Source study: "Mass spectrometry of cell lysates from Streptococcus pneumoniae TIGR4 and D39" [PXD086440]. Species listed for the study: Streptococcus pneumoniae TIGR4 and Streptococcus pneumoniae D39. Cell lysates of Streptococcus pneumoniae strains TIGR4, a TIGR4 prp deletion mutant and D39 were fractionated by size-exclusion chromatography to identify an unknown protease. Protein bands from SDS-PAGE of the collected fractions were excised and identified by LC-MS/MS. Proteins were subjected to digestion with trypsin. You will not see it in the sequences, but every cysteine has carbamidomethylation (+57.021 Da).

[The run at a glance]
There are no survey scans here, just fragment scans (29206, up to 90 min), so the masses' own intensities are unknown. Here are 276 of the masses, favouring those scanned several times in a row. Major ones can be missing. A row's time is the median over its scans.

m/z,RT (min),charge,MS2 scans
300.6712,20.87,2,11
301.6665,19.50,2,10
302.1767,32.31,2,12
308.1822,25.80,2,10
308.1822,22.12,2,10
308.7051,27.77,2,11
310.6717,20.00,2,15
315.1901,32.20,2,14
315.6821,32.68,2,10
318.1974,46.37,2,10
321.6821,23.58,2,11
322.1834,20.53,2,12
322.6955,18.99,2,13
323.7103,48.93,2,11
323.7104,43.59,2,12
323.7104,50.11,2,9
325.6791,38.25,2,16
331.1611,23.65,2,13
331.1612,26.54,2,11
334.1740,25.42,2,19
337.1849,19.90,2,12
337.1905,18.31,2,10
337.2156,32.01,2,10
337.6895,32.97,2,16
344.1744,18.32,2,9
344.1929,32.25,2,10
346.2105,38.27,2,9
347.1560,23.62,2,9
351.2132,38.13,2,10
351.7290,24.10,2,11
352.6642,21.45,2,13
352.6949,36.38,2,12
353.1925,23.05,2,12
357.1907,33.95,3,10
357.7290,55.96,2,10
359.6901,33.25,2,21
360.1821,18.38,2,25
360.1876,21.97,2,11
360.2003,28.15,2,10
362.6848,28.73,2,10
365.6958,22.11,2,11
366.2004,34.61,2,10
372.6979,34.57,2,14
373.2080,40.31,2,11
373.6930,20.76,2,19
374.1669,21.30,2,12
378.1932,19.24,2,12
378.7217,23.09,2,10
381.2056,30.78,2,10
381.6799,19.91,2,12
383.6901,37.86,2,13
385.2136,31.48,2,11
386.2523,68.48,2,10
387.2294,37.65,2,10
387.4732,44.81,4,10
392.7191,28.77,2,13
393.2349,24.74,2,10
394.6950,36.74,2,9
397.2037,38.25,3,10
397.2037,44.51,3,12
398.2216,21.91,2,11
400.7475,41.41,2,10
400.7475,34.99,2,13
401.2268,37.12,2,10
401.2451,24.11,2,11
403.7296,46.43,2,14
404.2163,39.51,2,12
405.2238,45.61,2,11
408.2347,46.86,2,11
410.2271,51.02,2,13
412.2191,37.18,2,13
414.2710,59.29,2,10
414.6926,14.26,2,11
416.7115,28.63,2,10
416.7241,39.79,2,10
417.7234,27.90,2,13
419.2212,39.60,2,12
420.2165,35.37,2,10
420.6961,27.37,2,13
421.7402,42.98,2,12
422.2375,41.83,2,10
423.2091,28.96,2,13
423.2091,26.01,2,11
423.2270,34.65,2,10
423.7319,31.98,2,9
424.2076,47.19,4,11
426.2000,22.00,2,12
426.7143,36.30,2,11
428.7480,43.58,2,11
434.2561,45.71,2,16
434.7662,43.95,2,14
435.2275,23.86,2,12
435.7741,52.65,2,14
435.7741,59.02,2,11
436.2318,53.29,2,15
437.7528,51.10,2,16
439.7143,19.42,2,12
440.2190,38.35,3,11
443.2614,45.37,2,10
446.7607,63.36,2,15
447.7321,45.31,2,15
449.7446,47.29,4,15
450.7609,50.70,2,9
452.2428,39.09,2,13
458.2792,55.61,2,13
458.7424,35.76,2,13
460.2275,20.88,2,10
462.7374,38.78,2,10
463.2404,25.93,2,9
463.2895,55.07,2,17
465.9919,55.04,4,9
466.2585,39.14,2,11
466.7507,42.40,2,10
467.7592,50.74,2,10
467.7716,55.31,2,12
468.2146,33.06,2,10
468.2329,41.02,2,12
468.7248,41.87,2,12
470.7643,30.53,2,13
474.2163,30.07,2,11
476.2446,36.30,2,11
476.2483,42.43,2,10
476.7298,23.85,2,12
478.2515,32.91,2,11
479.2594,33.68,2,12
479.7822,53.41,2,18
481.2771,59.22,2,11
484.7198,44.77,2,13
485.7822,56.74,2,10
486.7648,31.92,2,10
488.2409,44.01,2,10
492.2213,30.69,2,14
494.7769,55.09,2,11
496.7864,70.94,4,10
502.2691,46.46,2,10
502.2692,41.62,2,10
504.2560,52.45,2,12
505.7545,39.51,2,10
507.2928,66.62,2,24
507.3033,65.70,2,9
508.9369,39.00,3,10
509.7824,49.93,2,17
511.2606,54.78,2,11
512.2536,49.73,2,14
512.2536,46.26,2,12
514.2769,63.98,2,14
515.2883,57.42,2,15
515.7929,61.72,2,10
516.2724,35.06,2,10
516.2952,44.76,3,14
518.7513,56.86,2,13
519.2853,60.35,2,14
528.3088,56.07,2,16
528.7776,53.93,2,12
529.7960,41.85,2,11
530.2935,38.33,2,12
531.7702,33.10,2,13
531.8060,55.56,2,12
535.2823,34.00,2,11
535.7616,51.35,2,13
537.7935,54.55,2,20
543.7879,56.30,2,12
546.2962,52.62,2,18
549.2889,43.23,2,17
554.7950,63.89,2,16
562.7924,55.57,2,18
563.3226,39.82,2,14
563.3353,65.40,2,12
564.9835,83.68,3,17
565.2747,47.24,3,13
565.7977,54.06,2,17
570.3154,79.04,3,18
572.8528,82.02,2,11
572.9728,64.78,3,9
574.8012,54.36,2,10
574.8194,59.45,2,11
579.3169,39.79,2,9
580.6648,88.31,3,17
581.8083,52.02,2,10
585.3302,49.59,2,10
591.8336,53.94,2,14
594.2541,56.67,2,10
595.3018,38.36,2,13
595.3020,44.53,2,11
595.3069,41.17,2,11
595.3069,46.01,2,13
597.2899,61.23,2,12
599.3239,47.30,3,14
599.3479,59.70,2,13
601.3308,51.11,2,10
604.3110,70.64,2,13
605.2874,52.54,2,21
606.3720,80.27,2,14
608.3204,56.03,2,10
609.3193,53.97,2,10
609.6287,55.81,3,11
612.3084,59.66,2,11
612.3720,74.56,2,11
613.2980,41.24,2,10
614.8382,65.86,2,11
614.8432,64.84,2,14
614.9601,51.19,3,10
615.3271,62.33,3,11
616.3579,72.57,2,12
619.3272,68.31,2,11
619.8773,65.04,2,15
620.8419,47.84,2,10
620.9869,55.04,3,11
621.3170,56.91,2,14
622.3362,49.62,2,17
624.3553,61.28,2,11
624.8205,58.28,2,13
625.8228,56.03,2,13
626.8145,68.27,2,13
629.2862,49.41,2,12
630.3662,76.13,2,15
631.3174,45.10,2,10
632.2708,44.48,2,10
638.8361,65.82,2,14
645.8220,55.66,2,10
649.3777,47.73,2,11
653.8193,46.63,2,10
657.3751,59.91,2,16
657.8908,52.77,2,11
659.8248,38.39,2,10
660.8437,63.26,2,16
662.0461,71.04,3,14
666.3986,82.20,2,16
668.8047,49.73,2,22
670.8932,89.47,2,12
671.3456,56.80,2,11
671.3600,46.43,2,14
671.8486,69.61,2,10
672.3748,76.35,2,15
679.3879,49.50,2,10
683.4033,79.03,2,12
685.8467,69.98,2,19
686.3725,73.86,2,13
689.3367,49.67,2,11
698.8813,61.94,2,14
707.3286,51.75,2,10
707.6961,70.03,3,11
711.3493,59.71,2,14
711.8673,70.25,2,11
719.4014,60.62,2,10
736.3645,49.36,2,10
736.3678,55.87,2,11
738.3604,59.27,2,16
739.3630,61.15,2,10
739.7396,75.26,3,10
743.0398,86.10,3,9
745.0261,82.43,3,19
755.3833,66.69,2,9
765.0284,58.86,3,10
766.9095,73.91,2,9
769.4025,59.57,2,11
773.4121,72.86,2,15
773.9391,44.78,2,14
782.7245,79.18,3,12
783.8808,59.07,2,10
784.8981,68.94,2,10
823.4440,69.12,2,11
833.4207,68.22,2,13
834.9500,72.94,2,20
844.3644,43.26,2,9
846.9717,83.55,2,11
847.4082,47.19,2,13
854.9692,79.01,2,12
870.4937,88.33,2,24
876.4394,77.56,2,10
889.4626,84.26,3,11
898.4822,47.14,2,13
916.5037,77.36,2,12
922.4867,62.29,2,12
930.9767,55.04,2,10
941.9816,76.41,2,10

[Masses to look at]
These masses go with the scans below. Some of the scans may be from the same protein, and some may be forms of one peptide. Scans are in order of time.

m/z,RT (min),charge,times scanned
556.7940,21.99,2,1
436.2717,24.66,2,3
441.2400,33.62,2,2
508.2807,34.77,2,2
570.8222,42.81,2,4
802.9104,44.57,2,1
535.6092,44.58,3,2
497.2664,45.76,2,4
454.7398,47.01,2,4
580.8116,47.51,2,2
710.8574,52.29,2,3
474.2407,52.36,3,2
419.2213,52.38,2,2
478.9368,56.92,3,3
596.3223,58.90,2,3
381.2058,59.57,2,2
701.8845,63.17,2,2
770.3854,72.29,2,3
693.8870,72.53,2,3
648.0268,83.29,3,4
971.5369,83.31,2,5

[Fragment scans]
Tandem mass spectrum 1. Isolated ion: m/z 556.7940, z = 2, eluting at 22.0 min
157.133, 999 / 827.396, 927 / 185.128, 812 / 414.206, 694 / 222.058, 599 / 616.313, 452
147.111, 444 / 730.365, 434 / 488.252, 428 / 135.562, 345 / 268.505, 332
Top candidate: ALTPNQNAQR, confident, 99%
Interpreted peaks:
157.133, 999 a2 / 827.396, 927 y7 / 185.128, 812 b2 / 414.206, 694 y7^2 / 222.058, 599 none / 616.313, 452 y5
147.111, 444 none / 730.365, 434 y6 / 488.252, 428 y4 / 135.562, 345 none / 268.505, 332 none

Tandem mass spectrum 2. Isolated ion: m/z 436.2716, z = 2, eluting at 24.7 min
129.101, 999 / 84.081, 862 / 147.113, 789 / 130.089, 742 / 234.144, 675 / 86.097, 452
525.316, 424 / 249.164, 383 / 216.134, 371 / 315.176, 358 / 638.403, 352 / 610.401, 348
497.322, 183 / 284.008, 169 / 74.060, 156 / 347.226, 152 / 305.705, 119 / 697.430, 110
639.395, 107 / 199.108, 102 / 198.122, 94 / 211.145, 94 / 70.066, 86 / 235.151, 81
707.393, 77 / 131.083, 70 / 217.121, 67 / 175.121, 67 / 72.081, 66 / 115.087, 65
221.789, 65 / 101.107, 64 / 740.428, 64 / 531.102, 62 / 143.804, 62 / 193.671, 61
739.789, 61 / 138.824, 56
Top candidate: TGRPILSK, confident, 98%
Interpreted peaks:
129.101, 999 y1-H2O / 84.081, 862 imm. K-NH3 / 147.113, 789 y1 / 130.089, 742 none / 234.144, 675 y2 / 86.097, 452 imm. L/I
525.316, 424 b5 / 249.164, 383 none / 216.134, 371 y2-H2O / 315.176, 358 b3 / 638.403, 352 b6 / 610.401, 348 a6
497.322, 183 a5 / 284.008, 169 none / 74.060, 156 a1 / 347.226, 152 y3 / 305.705, 119 none / 697.430, 110 none
639.395, 107 none / 199.108, 102 none / 198.122, 94 none / 211.145, 94 int. PI / 70.066, 86 imm. P / 235.151, 81 none
707.393, 77 none / 131.083, 70 a2 / 217.121, 67 y2-NH3 / 175.121, 67 none / 72.081, 66 none / 115.087, 65 none
221.789, 65 none / 101.107, 64 imm. K / 740.428, 64 none / 531.102, 62 none / 143.804, 62 none / 193.671, 61 none
739.789, 61 none / 138.824, 56 none

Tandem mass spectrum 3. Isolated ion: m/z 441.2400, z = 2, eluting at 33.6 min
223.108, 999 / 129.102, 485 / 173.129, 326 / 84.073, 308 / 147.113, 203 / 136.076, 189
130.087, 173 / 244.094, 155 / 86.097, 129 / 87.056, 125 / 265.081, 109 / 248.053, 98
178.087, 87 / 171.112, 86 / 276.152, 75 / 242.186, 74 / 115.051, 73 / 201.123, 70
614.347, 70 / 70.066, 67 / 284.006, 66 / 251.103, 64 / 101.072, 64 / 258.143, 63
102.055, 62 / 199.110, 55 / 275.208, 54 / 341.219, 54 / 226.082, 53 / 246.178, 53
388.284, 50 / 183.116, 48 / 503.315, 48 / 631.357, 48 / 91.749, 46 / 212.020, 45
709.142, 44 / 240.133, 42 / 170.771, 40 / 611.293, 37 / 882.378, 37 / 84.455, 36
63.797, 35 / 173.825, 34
Top candidate: SYQDLKK, probable, 95%
Interpreted peaks:
223.108, 999 a2 / 129.102, 485 y1-H2O / 173.129, 326 none / 84.073, 308 none / 147.113, 203 y1 / 136.076, 189 imm. Y
130.087, 173 y1-NH3 / 244.094, 155 none / 86.097, 129 imm. L/I / 87.056, 125 none / 265.081, 109 none / 248.053, 98 none
178.087, 87 none / 171.112, 86 none / 276.152, 75 none / 242.186, 74 none / 115.051, 73 none / 201.123, 70 none
614.347, 70 y5-NH3 / 70.066, 67 none / 284.006, 66 none / 251.103, 64 b2 / 101.072, 64 imm. Q / 258.143, 63 none
102.055, 62 none / 199.110, 55 none / 275.208, 54 y2 / 341.219, 54 none / 226.082, 53 none / 246.178, 53 none
388.284, 50 none / 183.116, 48 none / 503.315, 48 y4 / 631.357, 48 none / 91.749, 46 none / 212.020, 45 none
709.142, 44 none / 240.133, 42 none / 170.771, 40 none / 611.293, 37 none / 882.378, 37 none / 84.455, 36 none
63.797, 35 none / 173.825, 34 none

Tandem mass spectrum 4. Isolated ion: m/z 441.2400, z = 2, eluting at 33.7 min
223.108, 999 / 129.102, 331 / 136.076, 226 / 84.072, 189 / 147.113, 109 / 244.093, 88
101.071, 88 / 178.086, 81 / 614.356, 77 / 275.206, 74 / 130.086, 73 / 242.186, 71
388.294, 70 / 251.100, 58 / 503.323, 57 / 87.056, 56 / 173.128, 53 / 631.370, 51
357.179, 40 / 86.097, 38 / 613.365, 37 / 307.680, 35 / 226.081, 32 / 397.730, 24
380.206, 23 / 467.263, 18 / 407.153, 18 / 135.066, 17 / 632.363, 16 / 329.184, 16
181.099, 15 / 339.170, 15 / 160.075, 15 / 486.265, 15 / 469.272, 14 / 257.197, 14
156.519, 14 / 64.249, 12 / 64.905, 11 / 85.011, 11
Same precursor as scan 3 and at about the same time. The peaks in common include scan 3's b2, y1, y2 and y4.
Top candidate: SYQDLKK, confident, 99%
Interpreted peaks:
223.108, 999 a2 / 129.102, 331 y1-H2O / 136.076, 226 imm. Y / 84.072, 189 none / 147.113, 109 y1 / 244.093, 88 int. QD
101.071, 88 imm. Q / 178.086, 81 none / 614.356, 77 y5-NH3 / 275.206, 74 y2 / 130.086, 73 y1-NH3 / 242.186, 71 int. LK
388.294, 70 y3 / 251.100, 58 b2 / 503.323, 57 y4 / 87.056, 56 none / 173.128, 53 none / 631.370, 51 y5
357.179, 40 int. QDL / 86.097, 38 imm. L/I / 613.365, 37 y5-H2O / 307.680, 35 y5-NH3^2 / 226.081, 32 none / 397.730, 24 y6^2
380.206, 23 none / 467.263, 18 none / 407.153, 18 none / 135.066, 17 none / 632.363, 16 none / 329.184, 16 none
181.099, 15 none / 339.170, 15 none / 160.075, 15 none / 486.265, 15 none / 469.272, 14 none / 257.197, 14 y2-H2O
156.519, 14 none / 64.249, 12 none / 64.905, 11 none / 85.011, 11 none

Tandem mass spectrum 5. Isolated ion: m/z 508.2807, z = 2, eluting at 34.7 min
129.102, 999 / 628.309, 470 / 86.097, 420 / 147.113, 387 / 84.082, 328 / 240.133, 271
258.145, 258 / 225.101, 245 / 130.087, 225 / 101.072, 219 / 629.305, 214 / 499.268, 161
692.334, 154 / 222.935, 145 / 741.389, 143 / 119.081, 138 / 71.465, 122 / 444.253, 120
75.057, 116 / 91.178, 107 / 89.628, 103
Top candidate: RVENELQK, confident, 98%
Interpreted peaks:
129.102, 999 y1-H2O / 628.309, 470 b5 / 86.097, 420 imm. L/I / 147.113, 387 y1 / 84.082, 328 imm. K-NH3 / 240.133, 271 none
258.145, 258 y2-NH3 / 225.101, 245 none / 130.087, 225 y1-NH3 / 101.072, 219 imm. Q / 629.305, 214 none / 499.268, 161 b4
692.334, 154 none / 222.935, 145 none / 741.389, 143 b6 / 119.081, 138 none / 71.465, 122 none / 444.253, 120 none
75.057, 116 none / 91.178, 107 none / 89.628, 103 none

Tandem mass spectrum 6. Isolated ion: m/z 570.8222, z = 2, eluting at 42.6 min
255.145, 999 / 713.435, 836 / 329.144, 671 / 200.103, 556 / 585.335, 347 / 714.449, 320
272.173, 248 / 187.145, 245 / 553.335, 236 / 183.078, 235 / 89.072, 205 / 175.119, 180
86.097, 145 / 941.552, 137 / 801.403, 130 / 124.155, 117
Top candidate: AQEVPEAIRK, probable, 90%
Interpreted peaks:
255.145, 999 none / 713.435, 836 y6 / 329.144, 671 b3 / 200.103, 556 b2 / 585.335, 347 none / 714.449, 320 none
272.173, 248 none / 187.145, 245 none / 553.335, 236 none / 183.078, 235 b2-NH3 / 89.072, 205 none / 175.119, 180 none
86.097, 145 imm. L/I / 941.552, 137 y8 / 801.403, 130 none / 124.155, 117 none

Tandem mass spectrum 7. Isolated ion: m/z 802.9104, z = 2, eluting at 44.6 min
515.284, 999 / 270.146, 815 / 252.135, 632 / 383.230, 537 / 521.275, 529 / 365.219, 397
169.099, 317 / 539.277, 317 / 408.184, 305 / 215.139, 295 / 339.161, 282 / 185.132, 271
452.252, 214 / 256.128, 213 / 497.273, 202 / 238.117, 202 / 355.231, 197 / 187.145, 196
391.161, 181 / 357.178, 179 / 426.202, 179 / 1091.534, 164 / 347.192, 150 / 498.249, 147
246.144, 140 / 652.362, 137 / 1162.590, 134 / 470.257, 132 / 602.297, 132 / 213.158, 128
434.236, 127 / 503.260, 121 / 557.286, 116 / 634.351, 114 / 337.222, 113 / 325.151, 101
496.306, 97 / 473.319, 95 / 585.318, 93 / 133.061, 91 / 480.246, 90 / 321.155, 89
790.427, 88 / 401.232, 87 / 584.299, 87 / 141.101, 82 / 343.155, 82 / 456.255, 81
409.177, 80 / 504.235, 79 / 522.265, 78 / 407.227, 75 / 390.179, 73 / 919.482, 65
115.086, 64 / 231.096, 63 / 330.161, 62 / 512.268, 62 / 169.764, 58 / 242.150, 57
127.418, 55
Top candidate: LVTEAGDETTDVAKR, probable, 90%
Interpreted peaks:
515.284, 999 none / 270.146, 815 none / 252.135, 632 none / 383.230, 537 none / 521.275, 529 none / 365.219, 397 none
169.099, 317 none / 539.277, 317 none / 408.184, 305 none / 215.139, 295 none / 339.161, 282 none / 185.132, 271 none
452.252, 214 none / 256.128, 213 none / 497.273, 202 none / 238.117, 202 none / 355.231, 197 none / 187.145, 196 none
391.161, 181 none / 357.178, 179 none / 426.202, 179 none / 1091.534, 164 y10 / 347.192, 150 none / 498.249, 147 none
246.144, 140 none / 652.362, 137 none / 1162.590, 134 y11 / 470.257, 132 none / 602.297, 132 none / 213.158, 128 b2
434.236, 127 none / 503.260, 121 none / 557.286, 116 none / 634.351, 114 none / 337.222, 113 none / 325.151, 101 none
496.306, 97 none / 473.319, 95 y4 / 585.318, 93 none / 133.061, 91 none / 480.246, 90 none / 321.155, 89 none
790.427, 88 y7 / 401.232, 87 none / 584.299, 87 none / 141.101, 82 none / 343.155, 82 none / 456.255, 81 none
409.177, 80 none / 504.235, 79 none / 522.265, 78 none / 407.227, 75 none / 390.179, 73 none / 919.482, 65 y8
115.086, 64 none / 231.096, 63 none / 330.161, 62 none / 512.268, 62 none / 169.764, 58 none / 242.150, 57 none
127.418, 55 none

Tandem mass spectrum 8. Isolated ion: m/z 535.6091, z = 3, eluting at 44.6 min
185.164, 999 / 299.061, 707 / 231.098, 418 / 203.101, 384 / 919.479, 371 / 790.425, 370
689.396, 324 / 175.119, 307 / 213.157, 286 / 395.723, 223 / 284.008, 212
Top candidate: LVTEAGDETTDVAKR, probable, 90%
Interpreted peaks:
185.164, 999 a2 / 299.061, 707 none / 231.098, 418 int. TE / 203.101, 384 int. TT / 919.479, 371 y8 / 790.425, 370 none
689.396, 324 y6 / 175.119, 307 y1 / 213.157, 286 b2 / 395.723, 223 y7^2 / 284.008, 212 none

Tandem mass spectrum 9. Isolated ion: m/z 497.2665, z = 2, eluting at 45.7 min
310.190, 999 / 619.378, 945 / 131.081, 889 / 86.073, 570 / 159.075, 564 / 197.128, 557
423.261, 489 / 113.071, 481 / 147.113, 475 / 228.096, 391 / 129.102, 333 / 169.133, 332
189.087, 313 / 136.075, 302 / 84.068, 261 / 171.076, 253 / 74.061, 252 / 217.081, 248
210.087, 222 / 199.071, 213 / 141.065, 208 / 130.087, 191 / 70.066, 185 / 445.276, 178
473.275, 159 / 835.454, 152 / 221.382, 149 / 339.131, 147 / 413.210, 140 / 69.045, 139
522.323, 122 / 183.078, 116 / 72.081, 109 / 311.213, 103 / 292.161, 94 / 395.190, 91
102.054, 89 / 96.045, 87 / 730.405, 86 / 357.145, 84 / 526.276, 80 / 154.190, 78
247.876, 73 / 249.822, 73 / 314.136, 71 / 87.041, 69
Top candidate: GTSEPVLYK, confident, 99%
Interpreted peaks:
310.190, 999 y5^2 / 619.378, 945 y5 / 131.081, 889 a2 / 86.073, 570 none / 159.075, 564 b2 / 197.128, 557 int. PV
423.261, 489 y3 / 113.071, 481 none / 147.113, 475 y1 / 228.096, 391 b3-H2O / 129.102, 333 y1-H2O / 169.133, 332 int. PV-CO
189.087, 313 int. TS / 136.075, 302 imm. Y / 84.068, 261 none / 171.076, 253 int. TS-H2O / 74.061, 252 imm. T / 217.081, 248 int. SE
210.087, 222 none / 199.071, 213 int. SE-H2O / 141.065, 208 b2-H2O / 130.087, 191 y1-NH3 / 70.066, 185 imm. P / 445.276, 178 none
473.275, 159 int. PVLY / 835.454, 152 y7 / 221.382, 149 none / 339.131, 147 none / 413.210, 140 none / 69.045, 139 none
522.323, 122 y4 / 183.078, 116 none / 72.081, 109 imm. V / 311.213, 103 none / 292.161, 94 y2-H2O / 395.190, 91 none
102.054, 89 imm. E / 96.045, 87 none / 730.405, 86 y6-H2O / 357.145, 84 b4-H2O / 526.276, 80 none / 154.190, 78 none
247.876, 73 none / 249.822, 73 none / 314.136, 71 none / 87.041, 69 none

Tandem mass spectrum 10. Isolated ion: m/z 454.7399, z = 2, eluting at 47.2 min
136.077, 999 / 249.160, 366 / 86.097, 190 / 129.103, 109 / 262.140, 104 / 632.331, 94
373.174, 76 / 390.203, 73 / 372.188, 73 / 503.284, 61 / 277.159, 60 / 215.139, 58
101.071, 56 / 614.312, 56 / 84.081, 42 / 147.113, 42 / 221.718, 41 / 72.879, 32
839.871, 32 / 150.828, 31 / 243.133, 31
Top candidate: YLELQDK, possible, 50%; YLEIQDK, possible, 50%
Interpreted peaks under the best match:
136.077, 999 imm. Y / 249.160, 366 a2 / 86.097, 190 imm. L/I / 129.103, 109 y1-H2O / 262.140, 104 y2 / 632.331, 94 y5
373.174, 76 y3-NH3 / 390.203, 73 y3 / 372.188, 73 y3-H2O / 503.284, 61 y4 / 277.159, 60 b2 / 215.139, 58 int. LE-CO
101.071, 56 imm. Q / 614.312, 56 y5-H2O / 84.081, 42 imm. K-NH3 / 147.113, 42 y1 / 221.718, 41 none / 72.879, 32 none
839.871, 32 none / 150.828, 31 none / 243.133, 31 int. LE

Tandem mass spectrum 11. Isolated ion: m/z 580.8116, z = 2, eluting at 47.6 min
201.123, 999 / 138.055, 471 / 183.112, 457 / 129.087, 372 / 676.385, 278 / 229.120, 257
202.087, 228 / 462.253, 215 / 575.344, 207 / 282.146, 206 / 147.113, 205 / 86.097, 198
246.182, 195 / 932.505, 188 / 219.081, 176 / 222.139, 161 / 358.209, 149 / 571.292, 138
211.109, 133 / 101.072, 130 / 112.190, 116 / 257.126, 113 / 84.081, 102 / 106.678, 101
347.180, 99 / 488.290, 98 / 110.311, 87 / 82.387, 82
Top candidate: EVAGQTLSEVK, confident, 99%
Interpreted peaks:
201.123, 999 a2 / 138.055, 471 none / 183.112, 457 none / 129.087, 372 none / 676.385, 278 y6 / 229.120, 257 b2
202.087, 228 none / 462.253, 215 y4 / 575.344, 207 y5 / 282.146, 206 b3-H2O / 147.113, 205 y1 / 86.097, 198 imm. L/I
246.182, 195 y2 / 932.505, 188 y9 / 219.081, 176 none / 222.139, 161 none / 358.209, 149 none / 571.292, 138 none
211.109, 133 b2-H2O / 101.072, 130 imm. Q / 112.190, 116 none / 257.126, 113 int. AGQ / 84.081, 102 imm. K-NH3 / 106.678, 101 none
347.180, 99 none / 488.290, 98 none / 110.311, 87 none / 82.387, 82 none

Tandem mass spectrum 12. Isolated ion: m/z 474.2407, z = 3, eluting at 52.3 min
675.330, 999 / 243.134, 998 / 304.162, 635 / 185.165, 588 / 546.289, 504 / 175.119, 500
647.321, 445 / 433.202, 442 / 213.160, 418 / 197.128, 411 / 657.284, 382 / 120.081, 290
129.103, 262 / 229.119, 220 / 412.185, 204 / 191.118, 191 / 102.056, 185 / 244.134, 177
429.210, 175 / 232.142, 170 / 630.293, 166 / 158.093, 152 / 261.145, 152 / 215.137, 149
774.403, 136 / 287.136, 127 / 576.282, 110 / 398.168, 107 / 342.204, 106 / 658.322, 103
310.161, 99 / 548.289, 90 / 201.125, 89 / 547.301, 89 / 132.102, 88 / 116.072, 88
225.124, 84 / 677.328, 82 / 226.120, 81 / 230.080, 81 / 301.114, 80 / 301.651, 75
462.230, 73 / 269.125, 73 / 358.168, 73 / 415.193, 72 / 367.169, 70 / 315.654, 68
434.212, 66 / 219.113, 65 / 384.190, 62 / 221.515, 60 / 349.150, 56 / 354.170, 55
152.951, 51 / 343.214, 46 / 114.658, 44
Top candidate: AFKDNAVELEER, confident, 99%
Interpreted peaks:
675.330, 999 y5 / 243.134, 998 int. EL / 304.162, 635 y2 / 185.165, 588 none / 546.289, 504 y4 / 175.119, 500 y1
647.321, 445 b6 / 433.202, 442 y3 / 213.160, 418 none / 197.128, 411 none / 657.284, 382 none / 120.081, 290 imm. F
129.103, 262 none / 229.119, 220 int. VE / 412.185, 204 none / 191.118, 191 a2 / 102.056, 185 imm. E / 244.134, 177 none
429.210, 175 b8-H2O^2 / 232.142, 170 none / 630.293, 166 b6-NH3 / 158.093, 152 y1-NH3 / 261.145, 152 none / 215.137, 149 int. EL-CO
774.403, 136 y6 / 287.136, 127 y2-NH3 / 576.282, 110 b5 / 398.168, 107 none / 342.204, 106 int. VEL / 658.322, 103 none
310.161, 99 none / 548.289, 90 none / 201.125, 89 int. VE-CO / 547.301, 89 none / 132.102, 88 none / 116.072, 88 none
225.124, 84 int. EL-H2O / 677.328, 82 none / 226.120, 81 none / 230.080, 81 none / 301.114, 80 int. DNA / 301.651, 75 none
462.230, 73 b4 / 269.125, 73 none / 358.168, 73 none / 415.193, 72 y3-H2O / 367.169, 70 none / 315.654, 68 b6-NH3^2
434.212, 66 none / 219.113, 65 b2 / 384.190, 62 none / 221.515, 60 none / 349.150, 56 none / 354.170, 55 none
152.951, 51 none / 343.214, 46 none / 114.658, 44 none

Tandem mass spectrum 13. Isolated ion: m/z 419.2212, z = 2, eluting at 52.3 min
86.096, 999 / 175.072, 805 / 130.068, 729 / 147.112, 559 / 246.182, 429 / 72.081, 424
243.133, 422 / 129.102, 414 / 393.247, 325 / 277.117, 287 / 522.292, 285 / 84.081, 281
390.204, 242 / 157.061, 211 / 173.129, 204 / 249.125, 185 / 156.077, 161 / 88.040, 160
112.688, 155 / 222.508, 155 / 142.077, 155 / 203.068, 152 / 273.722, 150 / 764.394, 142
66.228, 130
Top candidate: DSIEFVK, probable, 90%
Interpreted peaks:
86.096, 999 imm. L/I / 175.072, 805 a2 / 130.068, 729 none / 147.112, 559 y1 / 246.182, 429 y2 / 72.081, 424 imm. V
243.133, 422 int. IE / 129.102, 414 y1-H2O / 393.247, 325 y3 / 277.117, 287 int. EF / 522.292, 285 y4 / 84.081, 281 imm. K-NH3
390.204, 242 int. IEF / 157.061, 211 none / 173.129, 204 none / 249.125, 185 int. EF-CO / 156.077, 161 none / 88.040, 160 a1
112.688, 155 none / 222.508, 155 none / 142.077, 155 none / 203.068, 152 b2 / 273.722, 150 none / 764.394, 142 none
66.228, 130 none

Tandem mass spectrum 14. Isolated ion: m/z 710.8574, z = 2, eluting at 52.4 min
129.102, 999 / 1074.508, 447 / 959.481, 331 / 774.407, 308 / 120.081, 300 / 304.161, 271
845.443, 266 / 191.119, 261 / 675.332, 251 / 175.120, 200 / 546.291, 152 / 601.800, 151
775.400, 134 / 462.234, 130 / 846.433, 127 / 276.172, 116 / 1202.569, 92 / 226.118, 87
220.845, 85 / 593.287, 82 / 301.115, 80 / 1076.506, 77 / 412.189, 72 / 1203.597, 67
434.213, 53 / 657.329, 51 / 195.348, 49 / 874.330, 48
The same neutral mass as scan 12, at another charge and at about the same time. Shared peaks include that scan's b4, y1, y2, y4, y5 and y6.
Top candidate: AFKDNAVELEER, confident, 99%
Interpreted peaks:
129.102, 999 none / 1074.508, 447 y9 / 959.481, 331 y8 / 774.407, 308 y6 / 120.081, 300 imm. F / 304.161, 271 y2
845.443, 266 y7 / 191.119, 261 a2 / 675.332, 251 y5 / 175.120, 200 y1 / 546.291, 152 y4 / 601.800, 151 y10^2
775.400, 134 none / 462.234, 130 b4 / 846.433, 127 none / 276.172, 116 int. FK / 1202.569, 92 none / 226.118, 87 none
220.845, 85 none / 593.287, 82 y10-NH3^2 / 301.115, 80 int. DNA / 1076.506, 77 none / 412.189, 72 none / 1203.597, 67 none
434.213, 53 none / 657.329, 51 y5-H2O / 195.348, 49 none / 874.330, 48 none

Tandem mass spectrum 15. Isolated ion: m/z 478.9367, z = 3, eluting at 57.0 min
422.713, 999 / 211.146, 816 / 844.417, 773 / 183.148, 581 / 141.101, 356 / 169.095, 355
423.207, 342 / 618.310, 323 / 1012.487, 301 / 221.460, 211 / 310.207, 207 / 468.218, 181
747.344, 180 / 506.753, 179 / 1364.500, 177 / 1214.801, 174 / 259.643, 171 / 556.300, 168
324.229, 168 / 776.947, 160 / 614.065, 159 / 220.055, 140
Top candidate: LPLVPAPEEDAKR, probable, 90%
Interpreted peaks:
422.713, 999 y7^2 / 211.146, 816 b2 / 844.417, 773 y7 / 183.148, 581 a2 / 141.101, 356 none / 169.095, 355 none
423.207, 342 none / 618.310, 323 y5 / 1012.487, 301 y9 / 221.460, 211 none / 310.207, 207 none / 468.218, 181 none
747.344, 180 none / 506.753, 179 y9^2 / 1364.500, 177 none / 1214.801, 174 none / 259.643, 171 none / 556.300, 168 y10^2
324.229, 168 b3 / 776.947, 160 none / 614.065, 159 none / 220.055, 140 none

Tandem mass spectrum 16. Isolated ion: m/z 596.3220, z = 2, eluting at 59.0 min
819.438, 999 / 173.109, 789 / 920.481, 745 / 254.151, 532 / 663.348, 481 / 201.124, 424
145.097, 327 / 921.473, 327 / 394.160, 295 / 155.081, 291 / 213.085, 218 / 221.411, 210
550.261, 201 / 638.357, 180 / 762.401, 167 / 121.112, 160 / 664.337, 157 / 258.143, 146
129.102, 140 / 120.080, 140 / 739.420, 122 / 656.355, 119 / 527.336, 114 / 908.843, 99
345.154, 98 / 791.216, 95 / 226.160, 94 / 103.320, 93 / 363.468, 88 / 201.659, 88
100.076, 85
Top candidate: ATVTGVLRPDY, confident, 99%
Interpreted peaks:
819.438, 999 y7 / 173.109, 789 none / 920.481, 745 y8 / 254.151, 532 b3-H2O / 663.348, 481 y5 / 201.124, 424 int. TV
145.097, 327 a2 / 921.473, 327 none / 394.160, 295 y3 / 155.081, 291 b2-H2O / 213.085, 218 int. PD / 221.411, 210 none
550.261, 201 y4 / 638.357, 180 none / 762.401, 167 y6 / 121.112, 160 none / 664.337, 157 none / 258.143, 146 int. VTG
129.102, 140 none / 120.080, 140 none / 739.420, 122 none / 656.355, 119 none / 527.336, 114 none / 908.843, 99 none
345.154, 98 none / 791.216, 95 none / 226.160, 94 none / 103.320, 93 none / 363.468, 88 none / 201.659, 88 none
100.076, 85 none

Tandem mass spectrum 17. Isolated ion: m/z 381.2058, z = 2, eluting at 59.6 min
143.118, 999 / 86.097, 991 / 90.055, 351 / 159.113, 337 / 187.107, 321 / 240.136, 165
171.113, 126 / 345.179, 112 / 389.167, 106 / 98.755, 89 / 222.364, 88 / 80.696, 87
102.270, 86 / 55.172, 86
Top candidate: GISVSDLA, probable, 90%
Interpreted peaks:
143.118, 999 a2 / 86.097, 991 imm. L/I / 90.055, 351 y1 / 159.113, 337 int. SV-CO / 187.107, 321 int. SV / 240.136, 165 b3-H2O
171.113, 126 b2 / 345.179, 112 none / 389.167, 106 int. SVSD / 98.755, 89 none / 222.364, 88 none / 80.696, 87 none
102.270, 86 none / 55.172, 86 none

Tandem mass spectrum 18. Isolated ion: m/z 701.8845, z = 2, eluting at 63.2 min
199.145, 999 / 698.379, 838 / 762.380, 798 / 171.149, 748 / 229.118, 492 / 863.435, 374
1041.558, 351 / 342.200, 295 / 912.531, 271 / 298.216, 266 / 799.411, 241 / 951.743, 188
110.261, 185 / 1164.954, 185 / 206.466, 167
Top candidate: VVVELTPETM(+15.99)LR, probable, 90%
Interpreted peaks:
199.145, 999 b2 / 698.379, 838 y6-CH4SO / 762.380, 798 y6 / 171.149, 748 a2 / 229.118, 492 int. VE / 863.435, 374 y7
1041.558, 351 y9-CH4SO / 342.200, 295 int. VEL / 912.531, 271 none / 298.216, 266 b3 / 799.411, 241 none / 951.743, 188 none
110.261, 185 none / 1164.954, 185 none / 206.466, 167 none

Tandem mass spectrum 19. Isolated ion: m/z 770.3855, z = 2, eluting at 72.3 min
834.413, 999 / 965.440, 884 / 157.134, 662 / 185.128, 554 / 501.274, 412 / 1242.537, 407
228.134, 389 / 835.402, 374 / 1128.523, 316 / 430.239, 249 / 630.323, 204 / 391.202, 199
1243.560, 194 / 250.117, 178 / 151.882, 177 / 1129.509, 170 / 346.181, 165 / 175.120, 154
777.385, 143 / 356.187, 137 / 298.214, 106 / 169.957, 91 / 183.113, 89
Top candidate: AILNYMGFEAGPTR, confident, 99%
Interpreted peaks:
834.413, 999 y8 / 965.440, 884 y9 / 157.134, 662 a2 / 185.128, 554 b2 / 501.274, 412 y5 / 1242.537, 407 y11
228.134, 389 int. LN / 835.402, 374 none / 1128.523, 316 y10 / 430.239, 249 y4 / 630.323, 204 y6 / 391.202, 199 none
1243.560, 194 none / 250.117, 178 none / 151.882, 177 none / 1129.509, 170 none / 346.181, 165 none / 175.120, 154 y1
777.385, 143 y7 / 356.187, 137 y3-NH3 / 298.214, 106 b3 / 169.957, 91 none / 183.113, 89 none

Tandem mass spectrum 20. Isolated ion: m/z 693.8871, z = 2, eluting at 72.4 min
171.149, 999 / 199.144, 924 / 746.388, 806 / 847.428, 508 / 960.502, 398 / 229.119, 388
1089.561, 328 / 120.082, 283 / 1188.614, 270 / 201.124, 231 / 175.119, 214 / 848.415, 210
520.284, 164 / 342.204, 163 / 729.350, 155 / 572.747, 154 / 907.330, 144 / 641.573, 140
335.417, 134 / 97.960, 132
Relative to scan 18, the neutral mass is about 15.99 Da lighter. The peaks in common include that scan's b2. Shifted by that mass: that scan's y6 to 746.388, y7 to 847.428.
Top candidate: VVVELTPETMLR, confident, 99%
Interpreted peaks:
171.149, 999 a2 / 199.144, 924 b2 / 746.388, 806 y6 / 847.428, 508 y7 / 960.502, 398 y8 / 229.119, 388 int. VE
1089.561, 328 y9 / 120.082, 283 none / 1188.614, 270 y10 / 201.124, 231 int. VE-CO / 175.119, 214 y1 / 848.415, 210 none
520.284, 164 y4 / 342.204, 163 int. VEL / 729.350, 155 y6-NH3 / 572.747, 154 none / 907.330, 144 none / 641.573, 140 none
335.417, 134 none / 97.960, 132 none

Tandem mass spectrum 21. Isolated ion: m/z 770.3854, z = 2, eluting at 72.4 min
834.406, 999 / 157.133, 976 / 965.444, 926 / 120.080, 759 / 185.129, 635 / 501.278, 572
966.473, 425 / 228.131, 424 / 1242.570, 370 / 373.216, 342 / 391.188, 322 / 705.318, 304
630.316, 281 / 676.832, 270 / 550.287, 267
The same precursor as scan 19 and at about the same time. Recurring here: scan 19's b2, y5, y6, y8 and y9.
Top candidate: AILNYMGFEAGPTR, confident, 99%
Interpreted peaks:
834.406, 999 y8 / 157.133, 976 a2 / 965.444, 926 y9 / 120.080, 759 imm. F / 185.129, 635 b2 / 501.278, 572 y5
966.473, 425 none / 228.131, 424 int. LN / 1242.570, 370 y11 / 373.216, 342 y3 / 391.188, 322 none / 705.318, 304 none
630.316, 281 y6 / 676.832, 270 none / 550.287, 267 none

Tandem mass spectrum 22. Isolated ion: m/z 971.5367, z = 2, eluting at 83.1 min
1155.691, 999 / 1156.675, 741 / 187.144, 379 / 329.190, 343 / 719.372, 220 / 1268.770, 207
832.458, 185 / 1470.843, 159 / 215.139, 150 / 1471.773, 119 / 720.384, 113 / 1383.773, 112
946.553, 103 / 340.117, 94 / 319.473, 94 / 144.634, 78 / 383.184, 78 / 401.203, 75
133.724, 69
Top candidate: TIADASDLPIIIYNIPGR, confident, 99%
Interpreted peaks:
1155.691, 999 y10 / 1156.675, 741 none / 187.144, 379 a2 / 329.190, 343 y3 / 719.372, 220 y6 / 1268.770, 207 y11
832.458, 185 y7 / 1470.843, 159 y13 / 215.139, 150 b2 / 1471.773, 119 none / 720.384, 113 none / 1383.773, 112 y12
946.553, 103 none / 340.117, 94 none / 319.473, 94 none / 144.634, 78 none / 383.184, 78 none / 401.203, 75 b4
133.724, 69 none

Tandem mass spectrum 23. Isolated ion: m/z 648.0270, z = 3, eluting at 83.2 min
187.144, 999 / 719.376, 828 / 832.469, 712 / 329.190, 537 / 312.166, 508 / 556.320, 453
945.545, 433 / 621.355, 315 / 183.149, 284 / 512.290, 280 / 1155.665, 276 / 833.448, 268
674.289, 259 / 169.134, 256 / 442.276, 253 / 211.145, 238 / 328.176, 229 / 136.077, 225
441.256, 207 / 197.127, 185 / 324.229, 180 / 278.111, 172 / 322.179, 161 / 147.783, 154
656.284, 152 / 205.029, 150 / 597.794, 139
The same neutral mass as scan 22, at another charge and at about the same time. Recurring here: that scan's y3, y6, y7 and y10.
Top candidate: TIADASDLPIIIYNIPGR, probable, 90%
Interpreted peaks:
187.144, 999 a2 / 719.376, 828 y6 / 832.469, 712 y7 / 329.190, 537 y3 / 312.166, 508 y3-NH3 / 556.320, 453 y5
945.545, 433 y8 / 621.355, 315 none / 183.149, 284 none / 512.290, 280 none / 1155.665, 276 y10 / 833.448, 268 none
674.289, 259 b7 / 169.134, 256 none / 442.276, 253 y4 / 211.145, 238 none / 328.176, 229 none / 136.077, 225 imm. Y
441.256, 207 none / 197.127, 185 b2-H2O / 324.229, 180 none / 278.111, 172 int. YN / 322.179, 161 none / 147.783, 154 none
656.284, 152 b7-H2O / 205.029, 150 none / 597.794, 139 none

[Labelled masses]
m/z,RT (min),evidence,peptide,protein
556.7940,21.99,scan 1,ALTPNQNAQR,rqcH
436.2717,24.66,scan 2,TGRPILSK,aliA
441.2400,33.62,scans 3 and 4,SYQDLKK,dapA
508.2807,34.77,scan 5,RVENELQK,rqcH
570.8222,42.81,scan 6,AQEVPEAIRK,rpsE
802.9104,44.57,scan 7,LVTEAGDETTDVAKR,aliA
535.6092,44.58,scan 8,LVTEAGDETTDVAKR,aliA
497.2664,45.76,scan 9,GTSEPVLYK,aliA
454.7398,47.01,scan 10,YLELQDK (I or L uncertain),aliA
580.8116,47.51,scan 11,EVAGQTLSEVK,trpS
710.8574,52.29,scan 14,AFKDNAVELEER,rpsE
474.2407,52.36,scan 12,AFKDNAVELEER,rpsE
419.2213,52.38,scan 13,DSIEFVK,dapA
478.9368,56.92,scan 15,LPLVPAPEEDAKR,dapA
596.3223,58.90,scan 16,ATVTGVLRPDY,dapA
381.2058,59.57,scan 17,GISVSDLA,rpsE
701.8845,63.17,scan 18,VVVELTPETM(+15.99)LR,dapA
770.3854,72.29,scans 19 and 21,AILNYMGFEAGPTR,dapA
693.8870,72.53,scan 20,VVVELTPETMLR,dapA
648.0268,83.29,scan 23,TIADASDLPIIIYNIPGR,dapA
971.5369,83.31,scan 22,TIADASDLPIIIYNIPGR,dapA

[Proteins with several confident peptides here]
- Scans 1 and 5: 2 peptides of Rqc2 homolog RqcH (rqcH, A0A0H2ZPC8). These scans cover residues 282-289 and 349-358 of its 551 residues.
- Scans 2, 7, 8, 9 and 10: 4 peptides of Oligopeptide-binding protein AliA (aliA, P35592). These scans cover residues 551-565, 589-596 and 611-626 of its 660 residues.
- Scans 3, 4, 13, 15, 16, 18, 19, 20, 21, 22 and 23: 7 peptides of 4-hydroxy-tetrahydrodipicolinate synthase (dapA, Q97R25). These scans cover residues 2-8, 90-96, 128-157, 260-286 and 301-311 of its 311 residues.
- Scans 6, 12, 14 and 17: 3 peptides of Small ribosomal subunit protein uS5 (rpsE, Q04ML9). These scans cover residues 2-13, 52-61 and 157-164 of its 164 residues.